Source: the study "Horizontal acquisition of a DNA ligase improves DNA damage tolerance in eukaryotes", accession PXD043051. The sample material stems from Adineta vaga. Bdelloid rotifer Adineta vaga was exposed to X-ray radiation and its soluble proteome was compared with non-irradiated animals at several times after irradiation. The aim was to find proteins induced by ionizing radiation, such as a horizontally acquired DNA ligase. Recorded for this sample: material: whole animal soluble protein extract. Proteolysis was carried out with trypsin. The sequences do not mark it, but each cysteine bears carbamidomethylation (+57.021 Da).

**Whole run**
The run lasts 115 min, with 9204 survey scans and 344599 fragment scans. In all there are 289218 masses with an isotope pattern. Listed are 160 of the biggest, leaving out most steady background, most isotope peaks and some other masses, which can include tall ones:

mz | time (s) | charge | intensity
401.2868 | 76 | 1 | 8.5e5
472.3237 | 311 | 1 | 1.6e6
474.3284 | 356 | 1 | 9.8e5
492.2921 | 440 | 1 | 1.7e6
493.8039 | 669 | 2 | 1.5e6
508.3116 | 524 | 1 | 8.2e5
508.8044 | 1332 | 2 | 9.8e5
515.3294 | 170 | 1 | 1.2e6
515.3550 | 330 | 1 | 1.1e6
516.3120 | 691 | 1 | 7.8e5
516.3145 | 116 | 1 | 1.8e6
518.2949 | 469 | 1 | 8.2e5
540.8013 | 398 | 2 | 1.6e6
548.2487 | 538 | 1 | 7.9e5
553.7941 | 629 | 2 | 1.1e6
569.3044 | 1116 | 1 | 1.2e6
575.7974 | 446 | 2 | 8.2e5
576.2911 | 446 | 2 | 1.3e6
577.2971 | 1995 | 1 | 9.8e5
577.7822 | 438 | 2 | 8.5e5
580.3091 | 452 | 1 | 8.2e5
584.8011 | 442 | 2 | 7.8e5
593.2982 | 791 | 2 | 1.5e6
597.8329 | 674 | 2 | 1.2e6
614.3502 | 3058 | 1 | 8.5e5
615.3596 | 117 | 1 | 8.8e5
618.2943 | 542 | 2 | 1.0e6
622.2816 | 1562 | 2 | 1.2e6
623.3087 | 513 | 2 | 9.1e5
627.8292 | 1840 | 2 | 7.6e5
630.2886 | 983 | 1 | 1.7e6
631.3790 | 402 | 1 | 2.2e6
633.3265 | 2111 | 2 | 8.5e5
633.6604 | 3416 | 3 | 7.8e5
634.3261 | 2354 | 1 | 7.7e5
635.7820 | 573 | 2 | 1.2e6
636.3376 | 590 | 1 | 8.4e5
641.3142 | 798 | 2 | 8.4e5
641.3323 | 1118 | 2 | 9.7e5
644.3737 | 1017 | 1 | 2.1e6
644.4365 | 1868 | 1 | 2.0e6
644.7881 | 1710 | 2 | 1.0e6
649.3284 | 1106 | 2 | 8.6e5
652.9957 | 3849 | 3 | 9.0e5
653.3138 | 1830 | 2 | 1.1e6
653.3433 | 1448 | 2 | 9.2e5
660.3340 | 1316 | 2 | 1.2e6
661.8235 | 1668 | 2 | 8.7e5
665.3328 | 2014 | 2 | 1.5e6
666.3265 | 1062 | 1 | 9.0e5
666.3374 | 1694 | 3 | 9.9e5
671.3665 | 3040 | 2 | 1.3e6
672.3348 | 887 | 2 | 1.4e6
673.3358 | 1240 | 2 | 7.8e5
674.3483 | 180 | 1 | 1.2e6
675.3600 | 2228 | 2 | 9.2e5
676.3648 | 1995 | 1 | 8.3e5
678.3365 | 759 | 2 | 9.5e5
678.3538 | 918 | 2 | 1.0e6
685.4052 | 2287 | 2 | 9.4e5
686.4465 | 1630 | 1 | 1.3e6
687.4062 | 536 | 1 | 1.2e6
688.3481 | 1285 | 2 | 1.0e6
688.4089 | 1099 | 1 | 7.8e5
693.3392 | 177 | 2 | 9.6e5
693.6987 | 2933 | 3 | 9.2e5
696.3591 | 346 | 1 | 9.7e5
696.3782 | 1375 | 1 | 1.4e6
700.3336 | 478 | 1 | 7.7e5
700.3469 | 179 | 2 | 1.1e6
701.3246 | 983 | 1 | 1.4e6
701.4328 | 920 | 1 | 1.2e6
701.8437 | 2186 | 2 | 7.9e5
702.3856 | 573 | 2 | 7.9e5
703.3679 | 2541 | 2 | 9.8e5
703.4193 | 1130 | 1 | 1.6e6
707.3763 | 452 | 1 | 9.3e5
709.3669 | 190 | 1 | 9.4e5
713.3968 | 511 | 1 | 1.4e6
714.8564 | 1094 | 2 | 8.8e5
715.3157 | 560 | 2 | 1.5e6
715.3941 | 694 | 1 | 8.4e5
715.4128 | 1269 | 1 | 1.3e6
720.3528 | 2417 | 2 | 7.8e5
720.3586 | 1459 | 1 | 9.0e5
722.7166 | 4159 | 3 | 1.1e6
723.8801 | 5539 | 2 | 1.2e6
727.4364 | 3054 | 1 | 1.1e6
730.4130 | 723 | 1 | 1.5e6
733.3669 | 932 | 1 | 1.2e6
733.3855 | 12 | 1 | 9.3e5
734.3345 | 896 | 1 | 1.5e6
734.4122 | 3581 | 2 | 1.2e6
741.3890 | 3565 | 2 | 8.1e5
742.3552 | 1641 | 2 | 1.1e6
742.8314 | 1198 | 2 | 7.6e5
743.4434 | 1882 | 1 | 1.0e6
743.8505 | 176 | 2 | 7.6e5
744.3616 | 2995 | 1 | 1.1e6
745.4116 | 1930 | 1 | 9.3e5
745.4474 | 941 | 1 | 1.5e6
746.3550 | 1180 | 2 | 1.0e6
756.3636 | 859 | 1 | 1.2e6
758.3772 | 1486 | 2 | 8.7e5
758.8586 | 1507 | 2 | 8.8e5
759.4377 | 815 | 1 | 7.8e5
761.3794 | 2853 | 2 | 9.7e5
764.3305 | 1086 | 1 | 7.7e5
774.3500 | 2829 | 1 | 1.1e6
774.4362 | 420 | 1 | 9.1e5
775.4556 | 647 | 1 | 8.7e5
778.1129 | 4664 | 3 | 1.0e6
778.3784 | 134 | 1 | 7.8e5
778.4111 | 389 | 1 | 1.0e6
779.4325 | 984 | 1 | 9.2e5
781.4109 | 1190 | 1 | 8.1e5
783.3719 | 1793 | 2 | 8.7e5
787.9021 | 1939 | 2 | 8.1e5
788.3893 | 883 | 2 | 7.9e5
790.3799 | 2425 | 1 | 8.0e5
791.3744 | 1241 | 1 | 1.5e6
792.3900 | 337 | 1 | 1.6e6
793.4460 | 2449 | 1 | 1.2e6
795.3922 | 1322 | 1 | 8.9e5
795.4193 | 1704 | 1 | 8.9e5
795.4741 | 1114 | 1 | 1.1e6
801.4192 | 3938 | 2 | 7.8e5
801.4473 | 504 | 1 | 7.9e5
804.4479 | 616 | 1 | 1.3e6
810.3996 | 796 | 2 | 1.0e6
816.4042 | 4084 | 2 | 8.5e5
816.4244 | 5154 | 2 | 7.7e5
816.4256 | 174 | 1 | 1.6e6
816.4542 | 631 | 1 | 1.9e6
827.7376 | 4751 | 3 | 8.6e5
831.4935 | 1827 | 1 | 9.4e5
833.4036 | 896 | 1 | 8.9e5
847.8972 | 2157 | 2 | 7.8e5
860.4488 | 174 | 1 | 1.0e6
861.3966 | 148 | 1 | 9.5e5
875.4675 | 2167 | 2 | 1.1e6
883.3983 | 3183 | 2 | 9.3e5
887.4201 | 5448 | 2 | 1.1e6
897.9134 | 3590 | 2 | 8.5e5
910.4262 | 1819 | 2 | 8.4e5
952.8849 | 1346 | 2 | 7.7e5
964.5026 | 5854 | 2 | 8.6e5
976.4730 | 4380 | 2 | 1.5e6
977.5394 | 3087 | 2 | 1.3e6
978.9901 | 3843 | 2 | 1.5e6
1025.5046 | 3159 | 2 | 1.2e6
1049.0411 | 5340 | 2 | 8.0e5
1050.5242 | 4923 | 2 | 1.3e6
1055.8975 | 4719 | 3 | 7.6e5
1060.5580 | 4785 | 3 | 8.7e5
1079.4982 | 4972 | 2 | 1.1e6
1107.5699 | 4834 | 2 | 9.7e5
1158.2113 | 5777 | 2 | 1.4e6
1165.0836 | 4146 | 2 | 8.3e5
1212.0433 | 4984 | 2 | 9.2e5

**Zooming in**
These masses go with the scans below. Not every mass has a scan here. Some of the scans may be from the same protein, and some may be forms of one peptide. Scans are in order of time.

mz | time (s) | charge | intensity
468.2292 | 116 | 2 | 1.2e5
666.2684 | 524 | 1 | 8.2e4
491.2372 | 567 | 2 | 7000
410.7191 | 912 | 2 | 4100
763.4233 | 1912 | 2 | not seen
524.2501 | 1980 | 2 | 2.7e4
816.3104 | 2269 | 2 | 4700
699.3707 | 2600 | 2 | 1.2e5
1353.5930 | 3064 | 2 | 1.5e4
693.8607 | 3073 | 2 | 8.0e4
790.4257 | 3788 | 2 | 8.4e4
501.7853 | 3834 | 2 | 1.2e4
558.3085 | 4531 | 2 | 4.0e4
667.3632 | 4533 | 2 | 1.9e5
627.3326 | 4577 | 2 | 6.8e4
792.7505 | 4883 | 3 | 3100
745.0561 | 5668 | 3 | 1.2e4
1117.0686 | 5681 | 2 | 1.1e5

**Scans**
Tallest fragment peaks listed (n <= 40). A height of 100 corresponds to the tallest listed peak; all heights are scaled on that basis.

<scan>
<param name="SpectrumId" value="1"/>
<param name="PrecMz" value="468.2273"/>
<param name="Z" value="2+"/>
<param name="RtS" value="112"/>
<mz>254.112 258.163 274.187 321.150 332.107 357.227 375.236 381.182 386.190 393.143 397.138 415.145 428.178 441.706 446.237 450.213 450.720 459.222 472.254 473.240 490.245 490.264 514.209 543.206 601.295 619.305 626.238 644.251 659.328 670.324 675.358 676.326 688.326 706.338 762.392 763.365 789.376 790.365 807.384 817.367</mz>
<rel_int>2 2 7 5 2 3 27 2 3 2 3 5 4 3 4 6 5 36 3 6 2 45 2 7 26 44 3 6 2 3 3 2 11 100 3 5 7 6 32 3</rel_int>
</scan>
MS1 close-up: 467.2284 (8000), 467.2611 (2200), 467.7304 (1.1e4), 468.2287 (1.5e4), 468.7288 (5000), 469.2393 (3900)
Match: no confident match

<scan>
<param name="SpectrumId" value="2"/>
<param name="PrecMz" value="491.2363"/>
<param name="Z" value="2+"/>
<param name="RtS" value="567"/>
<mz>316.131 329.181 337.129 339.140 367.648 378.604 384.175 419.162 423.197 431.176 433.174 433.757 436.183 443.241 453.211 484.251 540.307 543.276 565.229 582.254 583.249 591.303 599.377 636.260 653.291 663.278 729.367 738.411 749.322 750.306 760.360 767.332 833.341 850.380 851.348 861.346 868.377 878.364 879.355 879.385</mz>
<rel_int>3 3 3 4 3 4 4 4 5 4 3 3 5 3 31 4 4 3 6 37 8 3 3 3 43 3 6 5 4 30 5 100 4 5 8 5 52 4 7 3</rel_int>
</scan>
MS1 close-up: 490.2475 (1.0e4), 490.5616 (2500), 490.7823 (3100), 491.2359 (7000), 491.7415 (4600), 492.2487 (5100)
Match: LTNAEYDR
ID confidence: highly likely
Protein: enoyl-CoA hydratase (XAT740_LOCUS15572, A0A814K5Z9, Adineta ricciae)
Assigned peaks: 453.211 (y(3)) | 582.254 (y(4)) | 653.291 (y(5)) | 767.332 (y(6)) | 384.175 (y(6)++) | 868.377 (y(7)) | 329.181 (b(3)) | 436.183 (y(3)-NH3) | 565.229 (y(4)-NH3) | 636.260 (y(5)-NH3) | 749.322 (y(6)-H2O) | 750.306 (y(6)-NH3) | 850.380 (y(7)-H2O) | 851.348 (y(7)-NH3)

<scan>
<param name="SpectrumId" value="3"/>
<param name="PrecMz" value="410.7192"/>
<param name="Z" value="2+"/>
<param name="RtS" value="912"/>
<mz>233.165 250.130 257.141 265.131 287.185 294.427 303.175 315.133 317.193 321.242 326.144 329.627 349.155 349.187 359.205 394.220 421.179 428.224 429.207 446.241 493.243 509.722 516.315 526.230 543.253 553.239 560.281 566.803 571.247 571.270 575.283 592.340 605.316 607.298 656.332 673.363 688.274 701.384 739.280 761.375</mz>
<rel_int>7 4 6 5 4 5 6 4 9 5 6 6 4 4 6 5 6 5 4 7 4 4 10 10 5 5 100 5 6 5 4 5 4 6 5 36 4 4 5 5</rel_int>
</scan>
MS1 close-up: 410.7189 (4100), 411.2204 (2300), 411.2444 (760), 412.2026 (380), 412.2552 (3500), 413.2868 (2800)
Match: FLNEAAR
ID confidence: almost certain
Protein: enoyl-CoA hydratase (XAT740_LOCUS15572, A0A814K5Z9, Adineta ricciae)
Assigned peaks: 317.193 (y(3)) | 446.241 (y(4)) | 560.281 (y(5)) | 673.363 (y(6)) | 575.283 (b(5)) | 428.224 (y(4)-H2O) | 429.207 (y(4)-NH3) | 543.253 (y(5)-NH3) | 656.332 (y(6)-NH3) | 233.165 (a(2))

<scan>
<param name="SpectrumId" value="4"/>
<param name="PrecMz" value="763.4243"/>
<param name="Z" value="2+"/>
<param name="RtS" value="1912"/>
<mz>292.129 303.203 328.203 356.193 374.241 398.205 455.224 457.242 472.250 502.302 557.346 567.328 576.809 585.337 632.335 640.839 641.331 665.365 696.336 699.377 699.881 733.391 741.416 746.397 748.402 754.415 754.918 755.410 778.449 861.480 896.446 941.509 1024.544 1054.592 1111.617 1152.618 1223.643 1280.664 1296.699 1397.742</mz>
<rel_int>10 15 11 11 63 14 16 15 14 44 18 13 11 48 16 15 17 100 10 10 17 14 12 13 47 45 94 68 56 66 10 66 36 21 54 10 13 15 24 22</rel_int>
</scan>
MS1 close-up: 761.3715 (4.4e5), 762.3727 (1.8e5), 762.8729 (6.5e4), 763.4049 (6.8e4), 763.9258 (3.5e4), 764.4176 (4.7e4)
Match: KTGQGLYIYQAGVK
ID confidence: almost certain
Protein: enoyl-CoA hydratase (XAT740_LOCUS15572, A0A814K5Z9, Adineta ricciae)
Assigned peaks: 303.203 (y(3)) | 374.241 (y(4)) | 502.302 (y(5)) | 665.365 (y(6)) | 778.449 (y(7)) | 941.509 (y(8)) | 1054.592 (y(9)) | 1111.617 (y(10)) | 1296.699 (y(12)) | 1397.742 (y(13)) | 699.377 (y(13)++) | 472.250 (b(5)) | 585.337 (b(6)) | 748.402 (b(7)) | 861.480 (b(8)) | 1024.544 (b(9)) | 1152.618 (b(10)) | 576.809 (b(10)++) | 1223.643 (b(11)) | 1280.664 (b(12)) | 640.839 (b(12)++) | 398.205 (b(4)-NH3) | 455.224 (b(5)-NH3) | 567.328 (b(6)-H2O) | 557.346 (a(6)) | 754.415 (prec-H2O++) | 754.918 (prec-NH3++) | 292.129 (internal-YQ) | 356.193 (internal-GQGL) | 699.881 (y(13)++ isotope)

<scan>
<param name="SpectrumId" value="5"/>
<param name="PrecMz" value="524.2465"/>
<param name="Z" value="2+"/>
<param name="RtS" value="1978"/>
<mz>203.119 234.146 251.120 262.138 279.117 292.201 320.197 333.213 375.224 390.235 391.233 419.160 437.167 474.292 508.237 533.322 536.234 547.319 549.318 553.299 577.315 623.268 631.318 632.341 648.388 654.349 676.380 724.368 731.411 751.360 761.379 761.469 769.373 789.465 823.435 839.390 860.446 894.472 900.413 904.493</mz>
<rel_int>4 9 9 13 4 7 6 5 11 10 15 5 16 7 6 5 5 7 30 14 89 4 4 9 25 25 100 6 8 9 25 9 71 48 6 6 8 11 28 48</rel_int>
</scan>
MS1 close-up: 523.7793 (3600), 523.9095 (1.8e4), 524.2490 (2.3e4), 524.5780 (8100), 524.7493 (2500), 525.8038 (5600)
Match: FMDTYGVSK
ID confidence: almost certain
Protein: enoyl-CoA hydratase (XAT740_LOCUS15572, A0A814K5Z9, Adineta ricciae)
Assigned peaks: 234.146 (y(2)) | 333.213 (y(3)) | 390.235 (y(4)) | 553.299 (y(5)) | 654.349 (y(6)) | 769.373 (y(7)) | 900.413 (y(8)) | 279.117 (b(2)) | 751.360 (y(7)-H2O) | 251.120 (a(2)) | 437.167 (internal-DTYG)

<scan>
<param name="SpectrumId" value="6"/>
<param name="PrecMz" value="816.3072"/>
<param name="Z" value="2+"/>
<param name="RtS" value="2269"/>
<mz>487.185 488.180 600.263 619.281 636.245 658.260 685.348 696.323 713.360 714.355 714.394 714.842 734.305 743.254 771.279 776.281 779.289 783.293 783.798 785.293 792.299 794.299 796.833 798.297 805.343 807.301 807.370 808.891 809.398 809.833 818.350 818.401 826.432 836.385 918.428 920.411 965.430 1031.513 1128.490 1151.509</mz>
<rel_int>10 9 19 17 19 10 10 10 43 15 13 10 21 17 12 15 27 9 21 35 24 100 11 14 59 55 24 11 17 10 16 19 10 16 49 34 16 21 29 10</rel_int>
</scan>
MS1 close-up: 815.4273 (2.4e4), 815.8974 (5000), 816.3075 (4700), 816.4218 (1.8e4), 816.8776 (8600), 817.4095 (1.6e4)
Match: not identified

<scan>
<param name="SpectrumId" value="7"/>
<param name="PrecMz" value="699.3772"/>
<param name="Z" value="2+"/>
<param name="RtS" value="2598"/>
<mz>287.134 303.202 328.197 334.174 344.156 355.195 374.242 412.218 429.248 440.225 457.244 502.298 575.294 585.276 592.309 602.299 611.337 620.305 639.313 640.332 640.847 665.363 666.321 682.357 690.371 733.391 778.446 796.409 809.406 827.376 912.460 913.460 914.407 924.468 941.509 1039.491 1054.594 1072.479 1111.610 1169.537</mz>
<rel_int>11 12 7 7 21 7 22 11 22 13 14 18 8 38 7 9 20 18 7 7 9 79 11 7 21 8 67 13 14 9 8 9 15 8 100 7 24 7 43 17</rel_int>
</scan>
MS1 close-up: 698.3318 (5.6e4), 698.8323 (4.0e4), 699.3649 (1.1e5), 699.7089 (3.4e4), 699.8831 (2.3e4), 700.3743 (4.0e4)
Against scan 4, the neutral mass is about 128.09 Da lighter. The peaks in common include that scan's y(3), y(4), y(5), y(6), y(7), y(8), y(9) and y(10). Shifted by that mass: that scan's b(5) to 344.156 (b(4) here), b(6) to 457.244 (b(5) here), b(7) to 620.305 (b(6) here), b(8) to 733.391 (b(7) here).
Match: TGQGLYIYQAGVK
ID confidence: almost certain
Protein: enoyl-CoA hydratase (XAT740_LOCUS15572, A0A814K5Z9, Adineta ricciae)
Assigned peaks: 303.202 (y(3)) | 374.242 (y(4)) | 502.298 (y(5)) | 665.363 (y(6)) | 778.446 (y(7)) | 941.509 (y(8)) | 1054.594 (y(9)) | 1111.610 (y(10)) | 287.134 (b(3)) | 344.156 (b(4)) | 457.244 (b(5)) | 620.305 (b(6)) | 733.391 (b(7)) | 640.332 (y(12)-NH3++) | 602.299 (b(6)-H2O) | 429.248 (a(5)) | 592.309 (a(6)) | 690.371 (prec-H2O++) | 334.174 (internal-GLY)

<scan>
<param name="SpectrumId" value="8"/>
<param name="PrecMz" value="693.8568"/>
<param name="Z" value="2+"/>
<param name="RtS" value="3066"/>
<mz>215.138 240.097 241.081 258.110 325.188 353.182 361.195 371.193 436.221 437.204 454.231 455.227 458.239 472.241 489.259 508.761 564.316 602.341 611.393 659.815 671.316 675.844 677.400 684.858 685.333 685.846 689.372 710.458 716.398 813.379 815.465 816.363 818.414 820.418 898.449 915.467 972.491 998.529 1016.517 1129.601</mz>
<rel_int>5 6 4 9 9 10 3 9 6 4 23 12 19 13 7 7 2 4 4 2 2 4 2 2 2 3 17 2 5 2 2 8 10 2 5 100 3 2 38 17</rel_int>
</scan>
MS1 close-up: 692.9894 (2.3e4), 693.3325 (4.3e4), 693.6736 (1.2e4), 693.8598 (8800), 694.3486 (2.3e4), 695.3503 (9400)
Match: EQITT[-18.0106]ETIQWR
ID confidence: less likely
Could also be: EQITTET[-18.0106]IQWR (less likely); EQITTE[-18.0106]TIQWR (less likely)
Protein: enoyl-CoA hydratase (XAT740_LOCUS15572, A0A814K5Z9, Adineta ricciae)
Assigned peaks under the best match: 361.195 (y(2)) | 489.259 (y(3)) | 602.341 (y(4)) | 915.467 (y(7)) | 458.239 (y(7)++) | 1016.517 (y(8)) | 508.761 (y(8)++) | 1129.601 (y(9)) | 258.110 (b(2)) | 371.193 (b(3)) | 472.241 (b(4)) | 898.449 (b(8)) | 240.097 (b(2)-H2O) | 241.081 (b(2)-NH3) | 353.182 (b(3)-H2O) | 454.231 (b(4)-H2O) | 215.138 (internal-IT)

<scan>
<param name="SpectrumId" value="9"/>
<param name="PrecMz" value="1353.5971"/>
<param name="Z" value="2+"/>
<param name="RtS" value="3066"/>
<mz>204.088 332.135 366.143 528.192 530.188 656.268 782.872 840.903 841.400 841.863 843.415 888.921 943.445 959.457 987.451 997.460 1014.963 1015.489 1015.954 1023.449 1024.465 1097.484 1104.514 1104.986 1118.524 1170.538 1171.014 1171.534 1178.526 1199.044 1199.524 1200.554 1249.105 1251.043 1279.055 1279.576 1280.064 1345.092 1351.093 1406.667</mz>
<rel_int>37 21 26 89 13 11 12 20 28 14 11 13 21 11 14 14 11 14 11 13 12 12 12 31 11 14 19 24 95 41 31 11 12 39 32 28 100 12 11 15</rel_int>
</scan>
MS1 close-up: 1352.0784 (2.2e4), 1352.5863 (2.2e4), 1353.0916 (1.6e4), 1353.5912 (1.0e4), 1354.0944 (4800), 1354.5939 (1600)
Match: unidentified

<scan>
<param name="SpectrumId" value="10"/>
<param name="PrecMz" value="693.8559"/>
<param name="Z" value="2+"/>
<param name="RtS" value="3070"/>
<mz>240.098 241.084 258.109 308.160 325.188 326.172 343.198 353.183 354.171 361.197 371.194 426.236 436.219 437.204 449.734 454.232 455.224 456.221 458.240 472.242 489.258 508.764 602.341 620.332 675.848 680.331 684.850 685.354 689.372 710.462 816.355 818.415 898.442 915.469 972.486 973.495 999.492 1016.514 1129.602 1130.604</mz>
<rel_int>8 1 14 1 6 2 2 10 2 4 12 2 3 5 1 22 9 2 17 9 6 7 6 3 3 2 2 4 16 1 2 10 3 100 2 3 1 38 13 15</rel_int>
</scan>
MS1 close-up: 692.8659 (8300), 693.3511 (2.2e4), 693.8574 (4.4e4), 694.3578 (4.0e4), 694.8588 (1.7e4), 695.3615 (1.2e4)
Match: EQITTET[-18.0106]IQWR
ID confidence: about even
Could also be: EQITT[-18.0106]ETIQWR (less likely); EQITTE[-18.0106]TIQWR (less likely)
Protein: enoyl-CoA hydratase (XAT740_LOCUS15572, A0A814K5Z9, Adineta ricciae)
Assigned peaks under the best match: 361.197 (y(2)) | 489.258 (y(3)) | 602.341 (y(4)) | 343.198 (y(5)++) | 915.469 (y(7)) | 458.240 (y(7)++) | 1016.514 (y(8)) | 508.764 (y(8)++) | 1129.602 (y(9)) | 258.109 (b(2)) | 371.194 (b(3)) | 472.242 (b(4)) | 999.492 (y(8)-NH3) | 620.332 (y(10)-H2O++) | 240.098 (b(2)-H2O) | 241.084 (b(2)-NH3) | 353.183 (b(3)-H2O) | 354.171 (b(3)-NH3) | 454.232 (b(4)-H2O) | 684.850 (prec-H2O++) | 308.160 (internal-ET[-18.0106]I-H2O) | 325.188 (internal-T[-18.0106]IQ) | 326.172 (internal-ET[-18.0106]I) | 1130.604 (y(9) isotope)

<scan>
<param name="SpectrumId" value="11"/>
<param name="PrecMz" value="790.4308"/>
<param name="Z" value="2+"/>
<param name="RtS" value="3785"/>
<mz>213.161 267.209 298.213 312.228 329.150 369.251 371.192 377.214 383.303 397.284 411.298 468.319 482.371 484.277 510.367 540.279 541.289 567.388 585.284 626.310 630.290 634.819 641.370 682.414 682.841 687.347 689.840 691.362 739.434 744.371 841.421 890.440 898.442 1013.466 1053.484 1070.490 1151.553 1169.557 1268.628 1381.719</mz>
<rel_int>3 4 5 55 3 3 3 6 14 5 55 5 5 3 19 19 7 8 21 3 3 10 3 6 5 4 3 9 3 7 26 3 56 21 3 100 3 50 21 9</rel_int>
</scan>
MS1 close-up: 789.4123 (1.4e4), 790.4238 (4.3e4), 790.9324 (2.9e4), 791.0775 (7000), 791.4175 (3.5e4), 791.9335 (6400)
Match: VVIVVGDGPGFYTTR
ID confidence: almost certain
Protein: enoyl-CoA hydratase (XAT740_LOCUS15572, A0A814K5Z9, Adineta ricciae)
Assigned peaks: 377.214 (y(3)) | 540.279 (y(4)) | 687.347 (y(5)) | 744.371 (y(6)) | 841.421 (y(7)) | 898.442 (y(8)) | 1013.466 (y(9)) | 1070.490 (y(10)) | 1169.557 (y(11)) | 585.284 (y(11)++) | 1268.628 (y(12)) | 634.819 (y(12)++) | 1381.719 (y(13)) | 691.362 (y(13)++) | 312.228 (b(3)) | 411.298 (b(4)) | 510.367 (b(5)) | 567.388 (b(6)) | 682.414 (b(7)) | 739.434 (b(8)) | 1151.553 (y(11)-H2O) | 626.310 (y(12)-NH3++) | 682.841 (y(13)-NH3++) | 383.303 (a(4)) | 482.371 (a(5)) | 213.161 (internal-VI) | 369.251 (internal-IVVG) | 371.192 (internal-VVGD)

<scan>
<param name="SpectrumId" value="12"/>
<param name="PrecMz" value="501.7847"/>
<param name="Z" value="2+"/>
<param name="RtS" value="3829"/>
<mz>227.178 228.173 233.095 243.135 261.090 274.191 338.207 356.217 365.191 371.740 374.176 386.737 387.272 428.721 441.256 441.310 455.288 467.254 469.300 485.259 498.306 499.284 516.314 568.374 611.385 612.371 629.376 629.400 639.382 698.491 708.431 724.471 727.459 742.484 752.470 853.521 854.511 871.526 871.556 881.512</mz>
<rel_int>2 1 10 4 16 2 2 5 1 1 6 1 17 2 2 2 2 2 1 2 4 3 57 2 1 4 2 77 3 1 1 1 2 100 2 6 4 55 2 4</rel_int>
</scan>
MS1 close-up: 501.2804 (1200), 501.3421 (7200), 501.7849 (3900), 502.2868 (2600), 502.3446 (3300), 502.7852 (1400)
Match: MELLEIVR
ID confidence: almost certain
Protein: enoyl-CoA hydratase (XAT740_LOCUS15572, A0A814K5Z9, Adineta ricciae)
Assigned peaks: 274.191 (y(2)) | 387.272 (y(3)) | 516.314 (y(4)) | 629.400 (y(5)) | 742.484 (y(6)) | 871.526 (y(7)) | 261.090 (b(2)) | 374.176 (b(3)) | 498.306 (y(4)-H2O) | 499.284 (y(4)-NH3) | 611.385 (y(5)-H2O) | 612.371 (y(5)-NH3) | 724.471 (y(6)-H2O) | 853.521 (y(7)-H2O) | 233.095 (a(2)) | 243.135 (internal-EL) | 338.207 (internal-ELL-H2O) | 356.217 (internal-ELL) | 455.288 (internal-LEIV) | 469.300 (internal-LLEI) | 485.259 (internal-ELLE)

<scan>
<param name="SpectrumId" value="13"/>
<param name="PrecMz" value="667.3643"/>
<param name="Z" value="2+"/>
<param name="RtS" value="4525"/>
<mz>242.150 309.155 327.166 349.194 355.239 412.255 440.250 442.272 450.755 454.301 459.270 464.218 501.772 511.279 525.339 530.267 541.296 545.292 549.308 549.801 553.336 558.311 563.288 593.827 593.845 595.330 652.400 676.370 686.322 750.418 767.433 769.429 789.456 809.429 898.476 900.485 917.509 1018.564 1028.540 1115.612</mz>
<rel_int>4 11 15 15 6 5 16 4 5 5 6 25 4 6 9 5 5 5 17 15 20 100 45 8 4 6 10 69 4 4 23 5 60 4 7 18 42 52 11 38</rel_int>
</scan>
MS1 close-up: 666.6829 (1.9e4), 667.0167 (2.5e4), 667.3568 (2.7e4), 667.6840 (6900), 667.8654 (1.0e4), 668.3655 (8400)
Match: FAPTQLLVDMAK
ID confidence: almost certain
Protein: enoyl-CoA hydratase (XAT740_LOCUS15572, A0A814K5Z9, Adineta ricciae)
Assigned peaks: 349.194 (y(3)) | 464.218 (y(4)) | 563.288 (y(5)) | 676.370 (y(6)) | 789.456 (y(7)) | 917.509 (y(8)) | 1018.564 (y(9)) | 1115.612 (y(10)) | 558.311 (y(10)++) | 593.827 (y(11)++) | 900.485 (y(8)-NH3) | 549.308 (y(10)-H2O++) | 549.801 (y(10)-NH3++) | 242.150 (internal-QL) | 309.155 (internal-PTQ-H2O) | 327.166 (internal-PTQ) | 440.250 (internal-PTQL) | 454.301 (internal-QLLV) | 553.336 (internal-PTQLL) | 652.400 (internal-PTQLLV)

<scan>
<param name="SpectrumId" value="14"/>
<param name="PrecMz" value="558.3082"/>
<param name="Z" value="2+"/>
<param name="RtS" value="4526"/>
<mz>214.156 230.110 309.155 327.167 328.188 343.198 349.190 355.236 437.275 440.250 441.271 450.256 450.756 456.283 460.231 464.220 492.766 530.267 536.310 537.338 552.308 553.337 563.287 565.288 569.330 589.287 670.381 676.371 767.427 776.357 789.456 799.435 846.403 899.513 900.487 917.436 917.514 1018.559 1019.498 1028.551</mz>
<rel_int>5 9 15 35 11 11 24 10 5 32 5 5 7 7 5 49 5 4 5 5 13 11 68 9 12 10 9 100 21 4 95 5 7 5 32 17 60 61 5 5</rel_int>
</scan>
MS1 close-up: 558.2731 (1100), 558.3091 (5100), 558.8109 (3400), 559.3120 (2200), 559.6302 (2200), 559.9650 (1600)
Compared with scan 13, this peptide measures about 218.11 Da lighter. Shared peaks include that scan's y(3), y(4), y(5), y(6), y(7), y(8) and y(9).
Match: PTQLLVDMAK
ID confidence: almost certain
Protein: enoyl-CoA hydratase (XAT740_LOCUS15572, A0A814K5Z9, Adineta ricciae)
Assigned peaks: 349.190 (y(3)) | 464.220 (y(4)) | 563.287 (y(5)) | 676.371 (y(6)) | 789.456 (y(7)) | 917.514 (y(8)) | 1018.559 (y(9)) | 327.167 (b(3)) | 440.250 (b(4)) | 553.337 (b(5)) | 767.427 (b(7)) | 899.513 (y(8)-H2O) | 900.487 (y(8)-NH3) | 450.256 (y(8)-H2O++) | 309.155 (b(3)-H2O) | 536.310 (b(5)-NH3) | 328.188 (internal-LVD) | 343.198 (internal-TQL) | 355.236 (internal-QLL) | 441.271 (internal-LLVD) | 456.283 (internal-TQLL)

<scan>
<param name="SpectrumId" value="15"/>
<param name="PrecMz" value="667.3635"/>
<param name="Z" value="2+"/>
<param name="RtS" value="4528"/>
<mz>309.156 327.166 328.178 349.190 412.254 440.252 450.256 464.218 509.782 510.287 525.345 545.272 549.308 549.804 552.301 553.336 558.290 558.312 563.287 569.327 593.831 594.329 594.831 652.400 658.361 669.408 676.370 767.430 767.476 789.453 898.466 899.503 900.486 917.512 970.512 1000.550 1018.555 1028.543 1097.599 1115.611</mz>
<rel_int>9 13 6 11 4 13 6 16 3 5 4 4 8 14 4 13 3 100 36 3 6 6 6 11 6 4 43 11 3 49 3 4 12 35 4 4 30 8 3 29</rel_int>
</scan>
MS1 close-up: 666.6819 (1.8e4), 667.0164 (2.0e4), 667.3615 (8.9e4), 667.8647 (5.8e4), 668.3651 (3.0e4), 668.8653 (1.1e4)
The same precursor as scan 13 and at about the same time. The peaks in common include that scan's y(5), y(6), y(7), y(8), y(9), y(10), y(10)++ and y(11)++.
Match: FAPTQLLVDMAK
ID confidence: almost certain
Protein: enoyl-CoA hydratase (XAT740_LOCUS15572, A0A814K5Z9, Adineta ricciae)
Assigned peaks: 349.190 (y(3)) | 464.218 (y(4)) | 563.287 (y(5)) | 676.370 (y(6)) | 789.453 (y(7)) | 917.512 (y(8)) | 1018.555 (y(9)) | 509.782 (y(9)++) | 1115.611 (y(10)) | 558.312 (y(10)++) | 593.831 (y(11)++) | 545.272 (b(5)) | 658.361 (b(6)) | 899.503 (y(8)-H2O) | 900.486 (y(8)-NH3) | 450.256 (y(8)-H2O++) | 1000.550 (y(9)-H2O) | 1097.599 (y(10)-H2O) | 549.308 (y(10)-H2O++) | 549.804 (y(10)-NH3++) | 309.156 (internal-PTQ-H2O) | 327.166 (internal-PTQ) | 440.252 (internal-PTQL) | 553.336 (internal-PTQLL) | 652.400 (internal-PTQLLV) | 594.329 (y(11)++ isotope) | 594.831 (y(11)++ 2nd isotope)

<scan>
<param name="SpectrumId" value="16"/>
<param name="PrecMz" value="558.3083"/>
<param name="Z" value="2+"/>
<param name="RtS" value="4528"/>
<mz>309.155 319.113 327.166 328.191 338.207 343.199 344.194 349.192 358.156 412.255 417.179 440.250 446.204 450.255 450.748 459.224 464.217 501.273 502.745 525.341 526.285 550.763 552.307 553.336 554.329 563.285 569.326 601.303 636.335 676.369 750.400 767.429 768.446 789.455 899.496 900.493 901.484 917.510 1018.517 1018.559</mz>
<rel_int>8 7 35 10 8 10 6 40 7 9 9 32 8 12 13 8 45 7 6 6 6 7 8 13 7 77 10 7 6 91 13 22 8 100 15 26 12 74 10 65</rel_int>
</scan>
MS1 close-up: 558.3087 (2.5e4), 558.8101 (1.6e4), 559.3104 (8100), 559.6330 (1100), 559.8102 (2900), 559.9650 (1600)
Same precursor as scan 14 and at about the same time. Recurring here: that scan's b(7), y(3), y(4), y(5), y(6), y(7), y(8) and y(9).
Match: PTQLLVDMAK
ID confidence: almost certain
Protein: enoyl-CoA hydratase (XAT740_LOCUS15572, A0A814K5Z9, Adineta ricciae)
Assigned peaks: 349.192 (y(3)) | 464.217 (y(4)) | 563.285 (y(5)) | 676.369 (y(6)) | 789.455 (y(7)) | 917.510 (y(8)) | 1018.559 (y(9)) | 327.166 (b(3)) | 440.250 (b(4)) | 553.336 (b(5)) | 767.429 (b(7)) | 446.204 (y(4)-H2O) | 899.496 (y(8)-H2O) | 900.493 (y(8)-NH3) | 450.255 (y(8)-H2O++) | 450.748 (y(8)-NH3++) | 501.273 (y(9)-NH3++) | 309.155 (b(3)-H2O) | 750.400 (b(7)-NH3) | 412.255 (a(4)) | 525.341 (a(5)) | 343.199 (internal-TQL) | 417.179 (internal-VDMA) | 459.224 (internal-LVDM)

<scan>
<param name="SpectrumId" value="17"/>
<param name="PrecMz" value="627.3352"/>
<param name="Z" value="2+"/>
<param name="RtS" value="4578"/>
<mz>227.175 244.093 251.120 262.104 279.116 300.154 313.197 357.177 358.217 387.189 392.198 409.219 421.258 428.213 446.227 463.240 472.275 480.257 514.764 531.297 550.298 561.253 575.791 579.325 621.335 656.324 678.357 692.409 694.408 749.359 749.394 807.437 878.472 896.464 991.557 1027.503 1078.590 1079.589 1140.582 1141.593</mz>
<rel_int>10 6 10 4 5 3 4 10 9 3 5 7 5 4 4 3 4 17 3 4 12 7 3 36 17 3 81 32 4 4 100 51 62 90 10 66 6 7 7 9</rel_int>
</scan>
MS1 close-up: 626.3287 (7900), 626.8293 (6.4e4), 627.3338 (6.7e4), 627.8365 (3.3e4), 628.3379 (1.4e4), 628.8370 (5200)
Match: LLMFAGAEVFR
ID confidence: highly likely
Protein: enoyl-CoA hydratase (XAT740_LOCUS15572, A0A814K5Z9, Adineta ricciae)
Assigned peaks: 421.258 (y(3)) | 550.298 (y(4)) | 621.335 (y(5)) | 678.357 (y(6)) | 749.394 (y(7)) | 896.464 (y(8)) | 1027.503 (y(9)) | 1140.582 (y(10)) | 227.175 (b(2)) | 358.217 (b(3)) | 251.120 (internal-MF-CO) | 279.116 (internal-MF) | 300.154 (internal-AEV) | 357.177 (internal-GAEV) | 392.198 (internal-LMF) | 463.240 (internal-LMFA) | 1141.593 (y(10) isotope)

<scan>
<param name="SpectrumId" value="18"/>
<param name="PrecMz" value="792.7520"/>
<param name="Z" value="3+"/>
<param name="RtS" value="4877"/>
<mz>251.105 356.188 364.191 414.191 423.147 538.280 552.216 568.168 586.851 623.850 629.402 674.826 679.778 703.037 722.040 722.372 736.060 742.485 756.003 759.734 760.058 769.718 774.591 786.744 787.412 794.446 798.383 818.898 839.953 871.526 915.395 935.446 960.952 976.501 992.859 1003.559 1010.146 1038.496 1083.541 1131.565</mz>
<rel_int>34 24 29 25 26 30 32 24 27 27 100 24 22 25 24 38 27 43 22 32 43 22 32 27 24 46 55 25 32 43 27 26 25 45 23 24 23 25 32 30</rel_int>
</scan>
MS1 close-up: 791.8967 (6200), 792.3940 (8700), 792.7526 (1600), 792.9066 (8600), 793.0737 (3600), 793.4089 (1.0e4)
Against scan 12, the neutral mass is about 1373.68 Da heavier. Recurring here: that scan's y(5), y(6) and y(7).
Match: VIGMHYFSPVDKMELLEIVR
ID confidence: highly likely
Protein: enoyl-CoA hydratase (XAT740_LOCUS15572, A0A814K5Z9, Adineta ricciae)
Assigned peaks: 629.402 (y(5)) | 742.485 (y(6)) | 871.526 (y(7)) | 722.040 (y(18)+++) | 759.734 (y(19)+++) | 538.280 (b(5)) | 935.446 (b(8)) | 1131.565 (b(10)) | 786.744 (prec-H2O+++) | 722.372 (y(18)+++ isotope)

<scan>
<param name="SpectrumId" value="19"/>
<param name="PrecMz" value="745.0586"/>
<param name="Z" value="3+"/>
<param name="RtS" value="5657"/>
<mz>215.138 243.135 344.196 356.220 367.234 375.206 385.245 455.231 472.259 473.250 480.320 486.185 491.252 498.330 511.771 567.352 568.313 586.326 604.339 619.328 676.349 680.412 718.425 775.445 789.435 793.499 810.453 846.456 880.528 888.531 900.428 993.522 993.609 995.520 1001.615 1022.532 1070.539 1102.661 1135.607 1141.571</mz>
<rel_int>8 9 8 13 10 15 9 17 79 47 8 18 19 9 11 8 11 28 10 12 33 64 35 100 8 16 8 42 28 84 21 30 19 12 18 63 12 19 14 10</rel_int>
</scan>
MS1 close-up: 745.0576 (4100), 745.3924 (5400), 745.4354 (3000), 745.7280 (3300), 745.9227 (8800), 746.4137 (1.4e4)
Match: IITSPTDGDIGAVFGLGFPPMK
ID confidence: highly likely
Protein: enoyl-CoA hydratase (XAT740_LOCUS15572, A0A814K5Z9, Adineta ricciae)
Assigned peaks: 375.206 (y(3)) | 472.259 (y(4)) | 619.328 (y(5)) | 676.349 (y(6)) | 789.435 (y(7)) | 846.456 (y(8)) | 993.522 (y(9)) | 900.428 (b(9)) | 1070.539 (b(11)) | 1141.571 (b(12)) | 455.231 (y(4)-NH3) | 486.185 (internal-PTDGD)
Looks chimeric with: ALLSILSIPLPTPR/2 at m/z 745.97, with 385.245 (b(4)) | 498.330 (b(5)) | 680.412 (y(6)) | 880.528 (y(8)) | 993.609 (y(9))

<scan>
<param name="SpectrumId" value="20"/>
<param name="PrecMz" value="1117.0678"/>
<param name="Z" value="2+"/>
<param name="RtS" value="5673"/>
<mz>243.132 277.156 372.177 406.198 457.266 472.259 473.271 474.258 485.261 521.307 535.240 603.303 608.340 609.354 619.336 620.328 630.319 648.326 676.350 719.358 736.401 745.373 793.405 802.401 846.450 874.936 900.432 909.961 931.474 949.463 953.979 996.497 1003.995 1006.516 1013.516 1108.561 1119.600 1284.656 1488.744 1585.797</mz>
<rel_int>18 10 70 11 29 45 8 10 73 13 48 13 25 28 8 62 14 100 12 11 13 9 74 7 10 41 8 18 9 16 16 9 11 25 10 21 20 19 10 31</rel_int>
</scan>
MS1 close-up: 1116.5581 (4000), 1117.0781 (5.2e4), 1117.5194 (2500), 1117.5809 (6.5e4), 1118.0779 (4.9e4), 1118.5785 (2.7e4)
Same neutral mass as scan 19, in a different charge state and at about the same time. Recurring here: that scan's b(9), y(4), y(6) and y(8).
Match: IITSPTDGDIGAVFGLGFPPMK
ID confidence: highly likely
Protein: enoyl-CoA hydratase (XAT740_LOCUS15572, A0A814K5Z9, Adineta ricciae)
Assigned peaks: 472.259 (y(4)) | 676.350 (y(6)) | 846.450 (y(8)) | 909.961 (y(18)++) | 1003.995 (y(20)++) | 900.432 (b(9)) | 1013.516 (b(10)) | 1488.744 (y(15)-NH3) | 802.401 (y(16)-NH3++) | 1108.561 (prec-NH3++)

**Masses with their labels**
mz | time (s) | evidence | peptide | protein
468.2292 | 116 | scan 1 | unknown | -
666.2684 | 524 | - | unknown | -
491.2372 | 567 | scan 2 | LTNAEYDR | enoyl-CoA hydratase (A0A814K5Z9)
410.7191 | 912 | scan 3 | FLNEAAR | enoyl-CoA hydratase (A0A814K5Z9)
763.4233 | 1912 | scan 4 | KTGQGLYIYQAGVK | enoyl-CoA hydratase (A0A814K5Z9)
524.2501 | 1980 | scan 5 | FMDTYGVSK | enoyl-CoA hydratase (A0A814K5Z9)
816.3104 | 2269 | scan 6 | unknown | -
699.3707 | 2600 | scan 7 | TGQGLYIYQAGVK | enoyl-CoA hydratase (A0A814K5Z9)
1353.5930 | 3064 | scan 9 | unknown | -
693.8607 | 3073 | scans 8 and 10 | EQITTET[-18.0106]IQWR (site uncertain) | enoyl-CoA hydratase (A0A814K5Z9)
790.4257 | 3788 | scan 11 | VVIVVGDGPGFYTTR | enoyl-CoA hydratase (A0A814K5Z9)
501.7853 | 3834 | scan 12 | MELLEIVR | enoyl-CoA hydratase (A0A814K5Z9)
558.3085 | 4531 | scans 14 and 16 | PTQLLVDMAK | enoyl-CoA hydratase (A0A814K5Z9)
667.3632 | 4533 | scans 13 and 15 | FAPTQLLVDMAK | enoyl-CoA hydratase (A0A814K5Z9)
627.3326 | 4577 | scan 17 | LLMFAGAEVFR | enoyl-CoA hydratase (A0A814K5Z9)
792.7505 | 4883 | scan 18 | VIGMHYFSPVDKMELLEIVR | enoyl-CoA hydratase (A0A814K5Z9)
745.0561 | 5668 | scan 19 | IITSPTDGDIGAVFGLGFPPMK | enoyl-CoA hydratase (A0A814K5Z9)
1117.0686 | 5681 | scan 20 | IITSPTDGDIGAVFGLGFPPMK | enoyl-CoA hydratase (A0A814K5Z9)

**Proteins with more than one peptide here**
- Scans 2, 3, 4, 5, 7, 8, 10, 11, 12, 13, 14, 15, 16, 17, 18, 19 and 20: 13 peptides of enoyl-CoA hydratase (XAT740_LOCUS15572, A0A814K5Z9, Adineta ricciae). These scans cover residues 429-436, 506-525, 547-572, 644-657, 680-690, 695-701, 707-728, 734-742 and 758-769 of its 776 residues.